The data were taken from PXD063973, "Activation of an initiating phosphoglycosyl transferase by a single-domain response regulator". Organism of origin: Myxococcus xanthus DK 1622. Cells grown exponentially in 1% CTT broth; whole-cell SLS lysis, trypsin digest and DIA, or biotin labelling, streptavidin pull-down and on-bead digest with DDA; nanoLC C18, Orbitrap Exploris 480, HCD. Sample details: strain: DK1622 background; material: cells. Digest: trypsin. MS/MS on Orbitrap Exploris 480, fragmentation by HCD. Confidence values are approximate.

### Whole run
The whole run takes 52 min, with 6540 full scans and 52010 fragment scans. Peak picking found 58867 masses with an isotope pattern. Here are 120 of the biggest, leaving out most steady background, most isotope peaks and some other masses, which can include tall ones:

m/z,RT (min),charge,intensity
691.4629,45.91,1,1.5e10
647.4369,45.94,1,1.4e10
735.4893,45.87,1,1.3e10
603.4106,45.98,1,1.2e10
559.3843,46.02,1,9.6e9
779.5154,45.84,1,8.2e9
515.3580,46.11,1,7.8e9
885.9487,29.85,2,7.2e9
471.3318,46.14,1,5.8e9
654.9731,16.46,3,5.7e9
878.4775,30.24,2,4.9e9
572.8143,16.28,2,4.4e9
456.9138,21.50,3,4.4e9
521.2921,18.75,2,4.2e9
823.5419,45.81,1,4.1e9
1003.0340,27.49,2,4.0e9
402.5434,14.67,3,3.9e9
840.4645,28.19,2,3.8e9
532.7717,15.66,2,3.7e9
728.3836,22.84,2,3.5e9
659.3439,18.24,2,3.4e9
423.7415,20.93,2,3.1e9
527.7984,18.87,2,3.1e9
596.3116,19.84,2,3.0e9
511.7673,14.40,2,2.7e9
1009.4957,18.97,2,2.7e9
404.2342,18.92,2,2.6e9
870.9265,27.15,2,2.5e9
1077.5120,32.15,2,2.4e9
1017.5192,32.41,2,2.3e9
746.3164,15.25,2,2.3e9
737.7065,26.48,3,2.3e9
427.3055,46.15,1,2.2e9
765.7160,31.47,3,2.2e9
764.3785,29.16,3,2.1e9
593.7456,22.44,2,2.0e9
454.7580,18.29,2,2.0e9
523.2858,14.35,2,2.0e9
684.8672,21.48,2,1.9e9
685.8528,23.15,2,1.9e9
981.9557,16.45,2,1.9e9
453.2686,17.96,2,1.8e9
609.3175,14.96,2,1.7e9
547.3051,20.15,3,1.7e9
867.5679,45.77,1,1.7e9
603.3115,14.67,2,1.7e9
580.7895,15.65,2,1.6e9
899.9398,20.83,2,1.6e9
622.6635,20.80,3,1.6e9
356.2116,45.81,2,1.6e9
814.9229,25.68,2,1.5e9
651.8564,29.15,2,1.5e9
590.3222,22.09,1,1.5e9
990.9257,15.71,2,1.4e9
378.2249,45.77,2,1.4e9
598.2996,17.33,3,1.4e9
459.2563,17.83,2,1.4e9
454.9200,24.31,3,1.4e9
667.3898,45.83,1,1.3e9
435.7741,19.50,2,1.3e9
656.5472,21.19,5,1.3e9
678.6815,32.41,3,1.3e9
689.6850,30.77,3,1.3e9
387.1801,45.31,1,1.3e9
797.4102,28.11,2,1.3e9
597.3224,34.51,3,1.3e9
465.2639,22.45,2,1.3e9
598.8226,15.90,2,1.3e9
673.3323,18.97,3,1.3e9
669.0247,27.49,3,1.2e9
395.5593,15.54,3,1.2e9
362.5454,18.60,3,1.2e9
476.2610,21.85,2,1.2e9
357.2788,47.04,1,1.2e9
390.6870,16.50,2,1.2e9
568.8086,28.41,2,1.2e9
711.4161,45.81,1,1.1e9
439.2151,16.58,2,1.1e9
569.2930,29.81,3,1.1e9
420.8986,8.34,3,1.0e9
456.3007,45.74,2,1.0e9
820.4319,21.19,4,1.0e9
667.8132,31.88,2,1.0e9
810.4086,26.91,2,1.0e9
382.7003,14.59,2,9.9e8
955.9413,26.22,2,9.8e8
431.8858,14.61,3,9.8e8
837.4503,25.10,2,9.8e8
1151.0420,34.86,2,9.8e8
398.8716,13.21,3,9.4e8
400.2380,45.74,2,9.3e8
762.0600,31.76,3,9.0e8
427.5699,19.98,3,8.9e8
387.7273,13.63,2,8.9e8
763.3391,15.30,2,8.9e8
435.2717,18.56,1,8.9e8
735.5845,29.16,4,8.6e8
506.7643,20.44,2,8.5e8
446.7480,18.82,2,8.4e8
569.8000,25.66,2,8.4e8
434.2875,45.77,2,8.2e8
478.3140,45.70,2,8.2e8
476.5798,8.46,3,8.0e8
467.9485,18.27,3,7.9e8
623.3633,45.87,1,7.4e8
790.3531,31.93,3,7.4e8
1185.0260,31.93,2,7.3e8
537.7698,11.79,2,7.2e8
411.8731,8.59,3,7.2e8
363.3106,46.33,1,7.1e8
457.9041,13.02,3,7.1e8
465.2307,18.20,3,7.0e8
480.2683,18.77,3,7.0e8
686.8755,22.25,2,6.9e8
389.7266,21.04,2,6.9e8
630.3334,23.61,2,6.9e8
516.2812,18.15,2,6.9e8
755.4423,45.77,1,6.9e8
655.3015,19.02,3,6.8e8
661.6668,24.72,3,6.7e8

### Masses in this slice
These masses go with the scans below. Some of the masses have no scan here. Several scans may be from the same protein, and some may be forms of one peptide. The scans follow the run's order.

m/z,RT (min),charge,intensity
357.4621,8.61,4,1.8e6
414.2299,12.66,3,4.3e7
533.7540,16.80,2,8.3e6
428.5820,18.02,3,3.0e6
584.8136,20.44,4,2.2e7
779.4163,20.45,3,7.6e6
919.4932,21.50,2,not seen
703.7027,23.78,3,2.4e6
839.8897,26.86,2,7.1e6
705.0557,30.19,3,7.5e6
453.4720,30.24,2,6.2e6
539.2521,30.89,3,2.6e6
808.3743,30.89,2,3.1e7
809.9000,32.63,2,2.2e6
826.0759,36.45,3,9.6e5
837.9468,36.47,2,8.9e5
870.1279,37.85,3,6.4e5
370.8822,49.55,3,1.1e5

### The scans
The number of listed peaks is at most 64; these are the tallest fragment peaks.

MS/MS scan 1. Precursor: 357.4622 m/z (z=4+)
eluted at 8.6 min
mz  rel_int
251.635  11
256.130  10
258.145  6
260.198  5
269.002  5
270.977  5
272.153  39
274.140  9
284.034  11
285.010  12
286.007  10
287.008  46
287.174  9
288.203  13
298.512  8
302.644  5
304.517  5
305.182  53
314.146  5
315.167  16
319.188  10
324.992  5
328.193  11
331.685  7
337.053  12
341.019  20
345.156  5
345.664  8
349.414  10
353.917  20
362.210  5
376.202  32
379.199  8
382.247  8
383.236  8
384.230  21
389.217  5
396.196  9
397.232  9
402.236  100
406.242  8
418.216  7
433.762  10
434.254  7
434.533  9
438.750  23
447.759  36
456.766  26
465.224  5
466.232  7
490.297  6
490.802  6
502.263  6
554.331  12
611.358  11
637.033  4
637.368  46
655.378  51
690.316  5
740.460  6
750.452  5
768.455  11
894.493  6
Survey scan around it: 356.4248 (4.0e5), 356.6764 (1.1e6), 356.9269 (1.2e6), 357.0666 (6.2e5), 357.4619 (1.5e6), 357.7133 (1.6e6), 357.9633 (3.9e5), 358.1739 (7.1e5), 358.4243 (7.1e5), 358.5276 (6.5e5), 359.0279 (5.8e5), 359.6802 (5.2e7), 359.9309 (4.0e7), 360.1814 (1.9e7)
Peak identities: nothing assigned
First choice: no reliable match

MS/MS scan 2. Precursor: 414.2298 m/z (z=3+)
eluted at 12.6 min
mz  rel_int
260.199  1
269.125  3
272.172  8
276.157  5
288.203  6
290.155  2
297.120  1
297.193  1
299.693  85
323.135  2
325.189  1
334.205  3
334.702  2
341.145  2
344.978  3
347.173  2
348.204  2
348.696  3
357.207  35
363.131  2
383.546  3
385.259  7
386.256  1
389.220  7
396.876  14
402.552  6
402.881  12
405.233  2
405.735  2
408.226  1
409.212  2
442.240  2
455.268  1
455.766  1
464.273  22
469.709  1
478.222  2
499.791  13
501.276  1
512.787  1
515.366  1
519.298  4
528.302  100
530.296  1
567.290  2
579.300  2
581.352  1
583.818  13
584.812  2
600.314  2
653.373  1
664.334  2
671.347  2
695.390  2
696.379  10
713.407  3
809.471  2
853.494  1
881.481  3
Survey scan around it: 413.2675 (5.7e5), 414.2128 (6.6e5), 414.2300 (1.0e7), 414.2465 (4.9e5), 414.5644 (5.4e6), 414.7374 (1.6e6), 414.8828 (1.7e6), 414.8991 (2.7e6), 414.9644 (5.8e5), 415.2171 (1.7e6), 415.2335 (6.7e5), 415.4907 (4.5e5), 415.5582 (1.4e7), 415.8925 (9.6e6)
Peak identities: nothing assigned
First choice: not identified

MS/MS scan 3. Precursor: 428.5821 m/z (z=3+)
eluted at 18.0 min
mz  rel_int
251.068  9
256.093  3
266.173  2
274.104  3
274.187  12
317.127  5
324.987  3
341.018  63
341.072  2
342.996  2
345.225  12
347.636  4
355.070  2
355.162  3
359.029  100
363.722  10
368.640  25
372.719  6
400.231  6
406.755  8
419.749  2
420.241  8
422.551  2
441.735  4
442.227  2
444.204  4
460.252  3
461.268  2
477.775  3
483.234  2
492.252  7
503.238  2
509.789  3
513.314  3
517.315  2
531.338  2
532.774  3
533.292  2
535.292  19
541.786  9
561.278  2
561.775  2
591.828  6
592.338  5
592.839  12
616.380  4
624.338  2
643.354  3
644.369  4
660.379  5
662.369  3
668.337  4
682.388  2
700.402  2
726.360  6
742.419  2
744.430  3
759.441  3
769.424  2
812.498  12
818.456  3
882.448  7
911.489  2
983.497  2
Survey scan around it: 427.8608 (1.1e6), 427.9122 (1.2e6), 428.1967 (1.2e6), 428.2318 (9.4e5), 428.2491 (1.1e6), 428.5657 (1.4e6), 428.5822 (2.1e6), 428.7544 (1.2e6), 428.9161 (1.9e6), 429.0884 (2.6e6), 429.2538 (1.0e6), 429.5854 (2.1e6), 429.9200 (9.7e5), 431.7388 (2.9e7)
Peak identities: 274.187 [y(2) +VR]; 616.380 [y(5) +KVD]; 812.498 [y(7) +PV]; 406.755 [y(7)(2+)]; 592.839 [y(11)(2+)]; 355.162 [b(4)-18]
First choice: VGESVPVKVDVR
Estimated confidence: tentative

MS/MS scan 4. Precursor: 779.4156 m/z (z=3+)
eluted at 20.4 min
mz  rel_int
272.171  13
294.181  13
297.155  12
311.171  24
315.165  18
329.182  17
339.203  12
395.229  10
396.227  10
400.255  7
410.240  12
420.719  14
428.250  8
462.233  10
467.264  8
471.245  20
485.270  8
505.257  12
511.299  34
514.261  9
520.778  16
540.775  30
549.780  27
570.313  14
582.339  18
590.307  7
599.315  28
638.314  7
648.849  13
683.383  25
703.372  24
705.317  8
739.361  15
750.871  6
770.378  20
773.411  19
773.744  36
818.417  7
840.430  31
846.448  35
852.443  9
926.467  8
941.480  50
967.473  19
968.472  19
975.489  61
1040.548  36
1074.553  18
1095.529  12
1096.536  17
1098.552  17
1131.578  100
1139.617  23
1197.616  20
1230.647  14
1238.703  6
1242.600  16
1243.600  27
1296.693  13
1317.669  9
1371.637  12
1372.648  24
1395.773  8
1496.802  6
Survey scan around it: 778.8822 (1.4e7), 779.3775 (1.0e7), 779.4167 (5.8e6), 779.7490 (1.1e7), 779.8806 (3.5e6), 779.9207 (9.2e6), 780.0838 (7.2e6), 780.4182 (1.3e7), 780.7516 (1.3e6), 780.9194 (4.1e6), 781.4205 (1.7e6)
Peak identities: 703.372 [y(6)]; 840.430 [y(7) +H]; 420.719 [y(7)(2+)]; 941.480 [y(8) +T]; 471.245 [y(8)(2+)]; 1040.548 [y(9) +V]; 520.778 [y(9)(2+)]; 1139.617 [y(10) +V]; 570.313 [y(10)(2+)]; 926.467 [b(8)]; 514.261 [b(9)(2+) +T]; 1098.552 [b(10) +A]; 549.780 [b(10)(2+)]; 1197.616 [b(11) +V]; 599.315 [b(11)(2+)]; 1296.693 [b(12) +V]; 648.849 [b(12)(2+)]; 1496.802 [b(14) +VT]; 462.233 [y(8)-18(2+)]; 505.257 [b(9)-18(2+)]; 540.775 [b(10)-18(2+)]; 590.307 [b(11)-18(2+)]; 315.165 [a(3)]; 773.411 [parent-18(3+)]; 773.744 [parent-17(3+)]
First choice: EVNREQGITAVVVTHNETLAR
Estimated confidence: fairly confident
Further peaks fit a co-eluting peptide: GKEFQDITNETFK (2+, m/z 778.88): 294.181 [y(2)]; 395.229 [y(3)]; 638.314 [y(5)]; 705.317 [b(6)]; 739.361 [y(6)]; 852.443 [y(7)]; 967.473 [y(8)]; 1095.529 [y(9)]; 1242.600 [y(10)]; 1371.637 [y(11)]

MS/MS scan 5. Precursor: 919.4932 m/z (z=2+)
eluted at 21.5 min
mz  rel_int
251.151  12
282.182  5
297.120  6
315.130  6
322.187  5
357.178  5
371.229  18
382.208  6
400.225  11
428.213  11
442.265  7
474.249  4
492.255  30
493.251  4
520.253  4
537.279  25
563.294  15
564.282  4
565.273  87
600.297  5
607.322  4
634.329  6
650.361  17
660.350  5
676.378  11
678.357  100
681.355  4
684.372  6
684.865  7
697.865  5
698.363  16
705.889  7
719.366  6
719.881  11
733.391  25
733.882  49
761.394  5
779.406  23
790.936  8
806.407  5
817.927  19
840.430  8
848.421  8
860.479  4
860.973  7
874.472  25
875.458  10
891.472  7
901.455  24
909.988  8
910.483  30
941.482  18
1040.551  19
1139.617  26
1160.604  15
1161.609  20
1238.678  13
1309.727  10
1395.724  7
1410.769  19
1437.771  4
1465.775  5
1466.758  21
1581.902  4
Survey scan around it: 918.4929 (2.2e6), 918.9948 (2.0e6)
Against scan 4, this peptide measures about 498.25 Da lighter. Shared peaks include scan 4's y(7), y(8), y(9) and y(10). Shifted by that mass: that scan's b(8) to 428.213 (b(4) here), b(10) to 600.297 (b(6) here).
Peak identities: 840.430 [y(7)]; 941.482 [y(8) +T]; 1040.551 [y(9) +V]; 1139.617 [y(10) +V]; 1238.678 [y(11) +V]; 1309.727 [y(12) +A]; 1410.769 [y(13) +T]; 705.889 [y(13)(2+)]; 790.936 [y(15)(2+) +GI]; 315.130 [b(3) +EQG]; 428.213 [b(4) +I]; 600.297 [b(6) +TA]; 297.120 [b(3)-18]; 681.355 [b(7)-18]; 910.483 [parent-18(2+)]; 371.229 [internal TAVV]
First choice: EQGITAVVVTHNETLAR
Estimated confidence: confident

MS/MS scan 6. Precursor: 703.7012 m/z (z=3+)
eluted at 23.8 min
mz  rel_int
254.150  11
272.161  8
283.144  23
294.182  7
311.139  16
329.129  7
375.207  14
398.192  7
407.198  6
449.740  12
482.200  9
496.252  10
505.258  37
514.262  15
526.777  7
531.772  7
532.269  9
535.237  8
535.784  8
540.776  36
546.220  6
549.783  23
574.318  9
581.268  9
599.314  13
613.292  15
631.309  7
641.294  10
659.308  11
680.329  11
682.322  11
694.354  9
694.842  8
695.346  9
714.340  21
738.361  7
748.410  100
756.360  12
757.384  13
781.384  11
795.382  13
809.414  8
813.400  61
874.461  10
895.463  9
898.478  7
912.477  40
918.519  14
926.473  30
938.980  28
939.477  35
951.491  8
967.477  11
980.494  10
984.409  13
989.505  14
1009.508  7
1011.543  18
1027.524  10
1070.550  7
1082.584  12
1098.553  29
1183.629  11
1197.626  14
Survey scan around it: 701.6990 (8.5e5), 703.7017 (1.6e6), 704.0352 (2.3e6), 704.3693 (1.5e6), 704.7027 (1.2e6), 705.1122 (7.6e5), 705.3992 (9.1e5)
Against scan 4, the neutral mass is about 227.14 Da lighter. Shared peaks include that scan's b(8), b(9)(2+), b(10), b(10)(2+), b(11) and b(11)(2+). Shifted by that mass: that scan's y(7) to 613.292 (y(5) here), y(8) to 714.340 (y(6) here), y(10) to 912.477 (y(8) here).
Peak identities: 613.292 [y(5)]; 714.340 [y(6) +T]; 912.477 [y(8) +VV]; 1011.543 [y(9) +V]; 1082.584 [y(10) +A]; 1183.629 [y(11) +T]; 756.360 [b(6)]; 813.400 [b(7) +G]; 407.198 [b(7)(2+)]; 926.473 [b(8) +I]; 1027.524 [b(9) +T]; 514.262 [b(9)(2+)]; 1098.553 [b(10) +A]; 549.783 [b(10)(2+)]; 1197.626 [b(11) +V]; 599.314 [b(11)(2+)]; 874.461 [b(16)(2+)]; 938.980 [b(17)(2+) +E]; 989.505 [b(18)(2+) +T]; 895.463 [y(8)-17]; 738.361 [b(6)-18]; 795.382 [b(7)-18]; 398.192 [b(7)-18(2+)]; 1009.508 [b(9)-18]; 505.258 [b(9)-18(2+)]; 540.776 [b(10)-18(2+)]; 980.494 [b(18)-18(2+)]; 898.478 [a(8)]; 254.150 [internal GIT-18]; 272.161 [internal GIT]; 482.200 [internal THNE]; 939.477 [b(17)(2+) 13C]
First choice: EVNREQGITAVVVTHNETL
Estimated confidence: confident

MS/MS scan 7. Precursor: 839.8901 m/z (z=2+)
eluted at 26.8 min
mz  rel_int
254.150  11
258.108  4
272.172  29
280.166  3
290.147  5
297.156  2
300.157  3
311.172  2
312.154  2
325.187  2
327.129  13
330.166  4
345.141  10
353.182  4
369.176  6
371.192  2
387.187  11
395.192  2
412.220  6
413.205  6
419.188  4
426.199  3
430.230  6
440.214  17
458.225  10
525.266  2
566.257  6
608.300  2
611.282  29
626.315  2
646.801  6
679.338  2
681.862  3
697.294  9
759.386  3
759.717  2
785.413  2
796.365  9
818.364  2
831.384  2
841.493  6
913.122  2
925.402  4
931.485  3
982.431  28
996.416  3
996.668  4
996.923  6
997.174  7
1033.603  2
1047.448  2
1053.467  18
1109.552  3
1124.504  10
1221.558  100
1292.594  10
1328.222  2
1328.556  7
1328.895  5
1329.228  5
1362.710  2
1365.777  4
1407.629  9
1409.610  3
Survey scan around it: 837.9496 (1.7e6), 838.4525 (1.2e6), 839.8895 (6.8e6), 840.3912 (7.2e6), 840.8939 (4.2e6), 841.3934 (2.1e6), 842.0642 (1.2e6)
Peak identities: 290.147 [y(2) +DR]; 419.188 [y(3) +E]; 566.257 [y(4) +F]; 697.294 [y(5) +M]; 796.365 [y(6) +V]; 925.402 [y(7) +E]; 982.431 [y(8) +G]; 1053.467 [y(9) +A]; 1124.504 [y(10) +A]; 1221.558 [y(11) +P]; 611.282 [y(11)(2+)]; 1292.594 [y(12) +A]; 646.801 [y(12)(2+)]; 1407.629 [y(13) +D]; 387.187 [b(4)]; 458.225 [b(5) +A]; 626.315 [b(7) +PA]; 254.150 [b(3)-18]; 369.176 [b(4)-18]; 440.214 [b(5)-18]; 608.300 [b(7)-18]; 679.338 [b(8)-18]; 430.230 [a(5)]; 831.384 [parent-17(2+)]; 258.108 [internal AGE]; 297.156 [internal PAAG]; 300.157 [internal LDA]; 311.172 [internal APAA]; 312.154 [internal TLD-18]; 330.166 [internal TLD]; 426.199 [internal PAAGE]; 525.266 [internal PAAGEV]
First choice: GTLDAPAAGEVMFEDR
Estimated confidence: confident

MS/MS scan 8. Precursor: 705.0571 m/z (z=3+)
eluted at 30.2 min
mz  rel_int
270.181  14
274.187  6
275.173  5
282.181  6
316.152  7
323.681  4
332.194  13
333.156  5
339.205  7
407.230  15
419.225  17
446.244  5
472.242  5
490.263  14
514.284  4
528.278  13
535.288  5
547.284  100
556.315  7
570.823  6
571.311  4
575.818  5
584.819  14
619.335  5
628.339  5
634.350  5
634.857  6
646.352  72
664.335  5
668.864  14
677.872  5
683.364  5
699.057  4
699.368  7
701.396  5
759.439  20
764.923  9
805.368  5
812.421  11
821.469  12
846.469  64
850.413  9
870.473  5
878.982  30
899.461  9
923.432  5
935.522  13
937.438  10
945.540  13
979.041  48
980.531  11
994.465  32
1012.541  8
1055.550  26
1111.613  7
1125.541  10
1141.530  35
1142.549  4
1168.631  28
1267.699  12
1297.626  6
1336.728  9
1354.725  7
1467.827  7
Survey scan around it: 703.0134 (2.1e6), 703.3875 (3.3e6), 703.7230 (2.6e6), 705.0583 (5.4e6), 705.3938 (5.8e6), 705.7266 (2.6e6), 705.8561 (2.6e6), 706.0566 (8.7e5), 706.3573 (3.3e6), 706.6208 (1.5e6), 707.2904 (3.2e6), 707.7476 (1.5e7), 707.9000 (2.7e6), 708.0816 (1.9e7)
Peak identities: 275.173 [y(3) +AGK]; 332.194 [y(4) +G]; 419.225 [y(5) +S]; 490.263 [y(6) +A]; 547.284 [y(7) +G]; 646.352 [y(8) +V]; 323.681 [y(8)(2+)]; 759.439 [y(9) +L]; 846.469 [y(10) +S]; 945.540 [y(11) +V]; 764.923 [y(16)(2+)]; 821.469 [y(17)(2+) +I]; 878.982 [y(18)(2+) +D]; 935.522 [y(19)(2+) +L]; 979.041 [y(20)(2+) +S]; 472.242 [b(5)]; 1055.550 [b(10)]; 528.278 [b(10)(2+)]; 1168.631 [b(11) +L]; 584.819 [b(11)(2+)]; 1267.699 [b(12) +V]; 634.350 [b(12)(2+)]; 1354.725 [b(13) +S]; 677.872 [b(13)(2+)]; 1467.827 [b(14) +L]; 628.339 [y(8)-18]; 870.473 [y(18)-17(2+)]; 339.205 [b(4)-18]; 575.818 [b(11)-18(2+)]; 1336.728 [b(13)-18]; 668.864 [b(13)-18(2+)]; 699.057 [parent-18(3+)]; 316.152 [internal SLD]; 634.857 [b(12)(2+) 13C]
First choice: GVSLDIQRGELVSLVGASGAGK
Estimated confidence: confident
Further peaks fit a co-eluting peptide: LGVFGSWEQPYK (2+, m/z 705.86): 270.181 [b(3)]; 407.230 [y(3)]; 535.288 [y(4)]; 664.335 [y(5)]; 850.413 [y(6)]; 937.438 [y(7)]; 994.465 [y(8)]; 1141.530 [y(9)]; 1297.626 [y(11)]

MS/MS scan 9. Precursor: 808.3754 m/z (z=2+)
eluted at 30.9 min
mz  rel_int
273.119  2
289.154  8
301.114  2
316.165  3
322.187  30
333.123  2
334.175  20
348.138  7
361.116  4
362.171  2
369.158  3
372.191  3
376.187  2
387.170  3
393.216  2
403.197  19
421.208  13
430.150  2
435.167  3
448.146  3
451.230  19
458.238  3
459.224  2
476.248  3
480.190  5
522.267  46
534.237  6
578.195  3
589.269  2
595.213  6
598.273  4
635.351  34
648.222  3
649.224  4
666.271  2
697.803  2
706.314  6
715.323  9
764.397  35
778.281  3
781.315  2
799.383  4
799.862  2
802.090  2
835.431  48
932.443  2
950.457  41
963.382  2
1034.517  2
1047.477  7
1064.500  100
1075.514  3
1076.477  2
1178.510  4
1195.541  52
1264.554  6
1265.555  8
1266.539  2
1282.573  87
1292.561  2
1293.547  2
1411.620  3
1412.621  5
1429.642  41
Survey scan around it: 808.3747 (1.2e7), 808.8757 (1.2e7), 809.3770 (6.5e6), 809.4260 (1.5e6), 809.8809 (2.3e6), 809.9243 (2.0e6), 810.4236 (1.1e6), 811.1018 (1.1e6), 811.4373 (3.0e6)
Peak identities: 322.187 [y(2) +FR]; 451.230 [y(3) +E]; 522.267 [y(4) +A]; 635.351 [y(5) +I]; 764.397 [y(6) +E]; 835.431 [y(7) +A]; 950.457 [y(8) +D]; 1064.500 [y(9) +N]; 1195.541 [y(10) +M]; 598.273 [y(10)(2+)]; 1282.573 [y(11) +S]; 1429.642 [y(12) +F]; 715.323 [y(12)(2+)]; 334.175 [b(3) +SVF]; 421.208 [b(4) +S]; 781.315 [b(7) +MND]; 932.443 [y(8)-18]; 1047.477 [y(9)-17]; 1178.510 [y(10)-17]; 589.269 [y(10)-18(2+)]; 1264.554 [y(11)-18]; 1265.555 [y(11)-17]; 1411.620 [y(12)-18]; 1412.621 [y(12)-17]; 706.314 [y(12)-18(2+)]; 316.165 [b(3)-18]; 403.197 [b(4)-18]; 534.237 [b(5)-18]; 963.382 [b(9)-18]; 1076.477 [b(10)-18]; 393.216 [a(4)]; 799.862 [parent-17(2+)]; 301.114 [internal NDA]; 333.123 [internal SMN]; 361.116 [internal MND]; 448.146 [internal SMND]; 480.190 [internal FSMN]
First choice: SVFSMNDAEIAEFR
Estimated confidence: confident

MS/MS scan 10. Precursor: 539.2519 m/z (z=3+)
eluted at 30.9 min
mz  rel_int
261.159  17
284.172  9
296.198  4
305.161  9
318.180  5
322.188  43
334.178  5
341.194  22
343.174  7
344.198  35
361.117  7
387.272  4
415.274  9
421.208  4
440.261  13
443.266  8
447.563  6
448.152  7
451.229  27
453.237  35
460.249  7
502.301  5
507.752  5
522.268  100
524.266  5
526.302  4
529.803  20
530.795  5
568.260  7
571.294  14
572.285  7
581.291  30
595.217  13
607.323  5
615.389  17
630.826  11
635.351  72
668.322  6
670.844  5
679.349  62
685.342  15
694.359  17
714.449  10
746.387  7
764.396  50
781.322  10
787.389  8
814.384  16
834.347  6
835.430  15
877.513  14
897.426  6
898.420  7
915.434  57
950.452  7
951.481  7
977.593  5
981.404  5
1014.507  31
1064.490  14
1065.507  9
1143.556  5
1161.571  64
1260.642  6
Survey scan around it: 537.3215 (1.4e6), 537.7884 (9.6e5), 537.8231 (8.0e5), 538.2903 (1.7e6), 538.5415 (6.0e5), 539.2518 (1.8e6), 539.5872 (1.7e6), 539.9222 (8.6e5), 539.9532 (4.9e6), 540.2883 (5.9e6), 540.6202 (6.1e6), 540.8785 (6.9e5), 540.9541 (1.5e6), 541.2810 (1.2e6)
Same neutral mass as scan 9, in a different charge state and at about the same time. Recurring here: scan 9's y(2), y(3), y(4), y(5), y(6), y(7), y(8) and y(9).
Peak identities: 322.188 [y(2) +FR]; 451.229 [y(3) +E]; 522.268 [y(4) +A]; 635.351 [y(5) +I]; 318.180 [y(5)(2+)]; 764.396 [y(6) +E]; 835.430 [y(7) +A]; 950.452 [y(8) +D]; 1064.490 [y(9) +N]; 334.178 [b(3) +SVF]; 421.208 [b(4) +S]; 781.322 [b(7) +MND]; 981.404 [b(9) +AE]; 305.161 [y(2)-17]; 746.387 [y(6)-18]; 834.347 [b(8)-18]; 361.117 [internal MND]; 448.152 [internal SMND]
First choice: SVFSMNDAEIAEFR
Estimated confidence: confident
Further peaks fit a co-eluting peptide: FIPVFVTENMVGHK (3+, m/z 539.95): 261.159 [b(2)]; 284.172 [y(2)]; 341.194 [y(3)]; 440.261 [y(4)]; 685.342 [y(6)]; 814.384 [y(7)]; 915.434 [y(8)]; 1014.507 [y(9)]; 1161.571 [y(10)]; 1260.642 [y(11)]

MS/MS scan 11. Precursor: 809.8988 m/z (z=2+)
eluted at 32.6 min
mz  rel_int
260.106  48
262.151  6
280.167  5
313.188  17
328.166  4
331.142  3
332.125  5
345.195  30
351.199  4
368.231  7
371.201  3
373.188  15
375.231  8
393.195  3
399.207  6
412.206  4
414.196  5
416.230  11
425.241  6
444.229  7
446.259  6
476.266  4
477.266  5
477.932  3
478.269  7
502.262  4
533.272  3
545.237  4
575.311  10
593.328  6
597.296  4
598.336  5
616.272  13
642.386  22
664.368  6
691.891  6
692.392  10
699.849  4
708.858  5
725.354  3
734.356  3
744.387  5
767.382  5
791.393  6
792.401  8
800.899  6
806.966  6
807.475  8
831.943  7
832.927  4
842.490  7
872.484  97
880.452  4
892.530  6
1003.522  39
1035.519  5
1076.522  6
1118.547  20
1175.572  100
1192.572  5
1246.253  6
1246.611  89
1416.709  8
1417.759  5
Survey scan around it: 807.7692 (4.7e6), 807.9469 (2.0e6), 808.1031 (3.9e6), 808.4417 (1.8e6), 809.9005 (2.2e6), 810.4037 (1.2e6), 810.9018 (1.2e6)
Peak identities: 262.151 [y(2) +SR]; 375.231 [y(3) +L]; 575.311 [y(5) +AE]; 872.484 [y(8) +PSL]; 1003.522 [y(9) +M]; 502.262 [y(9)(2+)]; 1118.547 [y(10) +D]; 1175.572 [y(11) +G]; 1246.611 [y(12) +A]; 1416.709 [y(14) +GL]; 708.858 [y(14)(2+)]; 744.387 [y(15)(2+) +A]; 260.106 [b(3) +MAG]; 373.188 [b(4) +L]; 444.229 [b(5) +A]; 616.272 [b(7) +GD]; 699.849 [y(14)-18(2+)]; 345.195 [a(4)]; 416.230 [a(5)]; 800.899 [parent-18(2+)]; 313.188 [internal AGLA]
First choice: MAGLAGDMPSLAELSR
Estimated confidence: confident

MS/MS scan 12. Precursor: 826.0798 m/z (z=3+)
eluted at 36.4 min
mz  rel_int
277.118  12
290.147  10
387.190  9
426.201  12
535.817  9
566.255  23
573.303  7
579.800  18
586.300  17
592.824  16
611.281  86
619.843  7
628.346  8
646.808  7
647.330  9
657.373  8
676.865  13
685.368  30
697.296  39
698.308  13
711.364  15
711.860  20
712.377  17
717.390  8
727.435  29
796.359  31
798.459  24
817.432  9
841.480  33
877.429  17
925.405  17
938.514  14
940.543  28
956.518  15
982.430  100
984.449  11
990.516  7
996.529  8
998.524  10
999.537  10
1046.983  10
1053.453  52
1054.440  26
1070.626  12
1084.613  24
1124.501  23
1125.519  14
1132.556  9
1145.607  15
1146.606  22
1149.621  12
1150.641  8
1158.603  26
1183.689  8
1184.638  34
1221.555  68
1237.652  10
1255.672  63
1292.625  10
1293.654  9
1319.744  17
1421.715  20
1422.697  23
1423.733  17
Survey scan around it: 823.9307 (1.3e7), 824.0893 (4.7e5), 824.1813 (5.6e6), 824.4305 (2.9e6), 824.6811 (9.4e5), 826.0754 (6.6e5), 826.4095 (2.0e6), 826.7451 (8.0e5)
Relative to scan 7, the neutral mass is about 797.45 Da heavier. The peaks in common include scan 7's y(6), y(7), y(8), y(9), y(10), y(11), y(11)(2+) and y(12)(2+). Shifted by that mass: scan 7's b(4) to 1184.638 (b(11) here), b(5) to 1255.672 (b(12) here).
Peak identities: 290.147 [y(2) +DR]; 566.255 [y(4) +FE]; 697.296 [y(5) +M]; 796.359 [y(6) +V]; 925.405 [y(7) +E]; 982.430 [y(8) +G]; 1053.453 [y(9) +A]; 1124.501 [y(10) +A]; 1221.555 [y(11) +P]; 611.281 [y(11)(2+)]; 646.808 [y(12)(2+) +A]; 586.300 [b(5)]; 685.368 [b(6) +V]; 798.459 [b(7) +L]; 956.518 [b(9) +GT]; 1184.638 [b(11) +LD]; 592.824 [b(11)(2+)]; 1255.672 [b(12) +A]; 628.346 [b(12)(2+)]; 676.865 [b(13)(2+) +P]; 1423.733 [b(14) +A]; 712.377 [b(14)(2+)]; 938.514 [b(9)-18]; 1237.652 [b(12)-18]; 657.373 [a(6)]; 277.118 [internal FE]; 387.190 [internal GTLD]; 426.201 [internal PAAGE]
First choice: STFLHVLGTLDAPAAGEVMFEDR
Estimated confidence: confident

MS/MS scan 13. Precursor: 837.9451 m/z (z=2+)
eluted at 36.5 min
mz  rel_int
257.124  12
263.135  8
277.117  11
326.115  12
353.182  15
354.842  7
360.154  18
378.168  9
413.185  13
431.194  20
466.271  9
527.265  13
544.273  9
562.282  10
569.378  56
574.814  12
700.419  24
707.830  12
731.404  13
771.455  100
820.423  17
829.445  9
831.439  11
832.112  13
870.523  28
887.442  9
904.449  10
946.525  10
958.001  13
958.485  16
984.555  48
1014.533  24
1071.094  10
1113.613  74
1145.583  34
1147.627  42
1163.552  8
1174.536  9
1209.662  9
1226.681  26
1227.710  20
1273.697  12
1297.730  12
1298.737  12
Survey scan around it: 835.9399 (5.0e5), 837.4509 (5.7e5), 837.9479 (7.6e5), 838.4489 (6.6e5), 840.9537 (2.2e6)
Peak identities: 569.378 [y(5)]; 700.419 [y(6) +M]; 771.455 [y(7) +A]; 870.523 [y(8) +V]; 984.555 [y(9) +N]; 1113.613 [y(10) +E]; 1226.681 [y(11) +L]; 1297.730 [y(12) +A]; 277.117 [b(2) +EF]; 378.168 [b(3) +T]; 562.282 [b(5) +AL]; 904.449 [b(8) +ENV]; 1209.662 [y(11)-17]; 360.154 [b(3)-18]; 431.194 [b(4)-18]; 544.273 [b(5)-18]; 829.445 [parent-17(2+)]; 1298.737 [y(12) 13C]
First choice: EFTALENVAMPALIR
Estimated confidence: confident

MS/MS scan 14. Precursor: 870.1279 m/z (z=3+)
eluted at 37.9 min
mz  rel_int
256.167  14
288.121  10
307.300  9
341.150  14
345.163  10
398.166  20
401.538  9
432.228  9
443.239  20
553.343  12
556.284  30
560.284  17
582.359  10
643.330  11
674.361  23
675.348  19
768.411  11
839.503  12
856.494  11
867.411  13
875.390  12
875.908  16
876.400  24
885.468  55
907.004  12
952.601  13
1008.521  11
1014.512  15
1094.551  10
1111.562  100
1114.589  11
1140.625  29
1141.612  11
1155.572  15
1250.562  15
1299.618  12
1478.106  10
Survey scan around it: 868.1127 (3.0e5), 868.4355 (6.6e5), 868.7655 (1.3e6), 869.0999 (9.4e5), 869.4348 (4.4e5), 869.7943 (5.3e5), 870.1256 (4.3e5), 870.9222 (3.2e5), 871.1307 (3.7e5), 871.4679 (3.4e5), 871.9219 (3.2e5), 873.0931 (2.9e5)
Peak identities: 885.468 [y(9)]; 443.239 [y(9)(2+)]; 1014.512 [y(10) +E]; 1111.562 [y(11) +P]; 556.284 [y(11)(2+)]; 256.167 [b(3) +ALA]; 582.359 [b(6) +LNV]; 839.503 [b(9) +TGV]; 952.601 [b(10) +L]; 1094.551 [y(11)-17]; 398.166 [internal GPQD]
First choice: ALALNVTGVLGPQDFPEPIGDASTPK selected as M+1
Estimated confidence: fairly confident

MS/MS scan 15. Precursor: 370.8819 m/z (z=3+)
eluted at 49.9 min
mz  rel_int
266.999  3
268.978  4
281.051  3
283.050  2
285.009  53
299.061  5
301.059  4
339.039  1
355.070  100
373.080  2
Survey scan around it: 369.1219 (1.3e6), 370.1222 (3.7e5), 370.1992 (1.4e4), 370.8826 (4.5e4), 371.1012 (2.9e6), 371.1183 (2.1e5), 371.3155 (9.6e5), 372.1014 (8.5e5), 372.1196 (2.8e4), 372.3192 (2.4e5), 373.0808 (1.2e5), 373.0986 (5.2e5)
Peak identities: nothing assigned
First choice: no reliable match

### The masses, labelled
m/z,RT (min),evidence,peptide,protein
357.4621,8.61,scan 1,unknown,-
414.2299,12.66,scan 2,unknown,-
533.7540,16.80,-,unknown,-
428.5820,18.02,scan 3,VGESVPVKVDVR (uncertain),"nla28, if the peptide is right"
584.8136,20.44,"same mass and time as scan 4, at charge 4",EVNREQGITAVVVTHNETLAR,lolD
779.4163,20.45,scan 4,EVNREQGITAVVVTHNETLAR,lolD
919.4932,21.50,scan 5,EQGITAVVVTHNETLAR,lolD
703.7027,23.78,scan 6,EVNREQGITAVVVTHNETL,lolD
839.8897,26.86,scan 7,GTLDAPAAGEVMFEDR,lolD
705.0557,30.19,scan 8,GVSLDIQRGELVSLVGASGAGK,lolD
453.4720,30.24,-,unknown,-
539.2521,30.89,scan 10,SVFSMNDAEIAEFR,lolD
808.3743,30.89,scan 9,SVFSMNDAEIAEFR,lolD
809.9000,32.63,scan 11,MAGLAGDMPSLAELSR,nla28
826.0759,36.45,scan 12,STFLHVLGTLDAPAAGEVMFEDR,lolD
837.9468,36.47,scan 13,EFTALENVAMPALIR,lolD
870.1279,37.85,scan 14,ALALNVTGVLGPQDFPEPIGDASTPK selected as M+1,nla28
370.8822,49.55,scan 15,unknown,-

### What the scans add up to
- Scans 4, 5, 6, 7, 8, 9, 10, 12 and 13: 8 peptides of Lipoprotein-releasing system ATP-binding protein LolD (lolD, Q1D382). These scans cover residues 25-83, 99-113 and 188-208 of its 224 residues.
- Scans 11 and 14: 2 peptides of Sigma-54 dependent DNA-binding reponse regulator Nla28 (nla28, Q1DD46). These scans cover residues 367-408 of its 447 residues. Scan 3 may belong here too.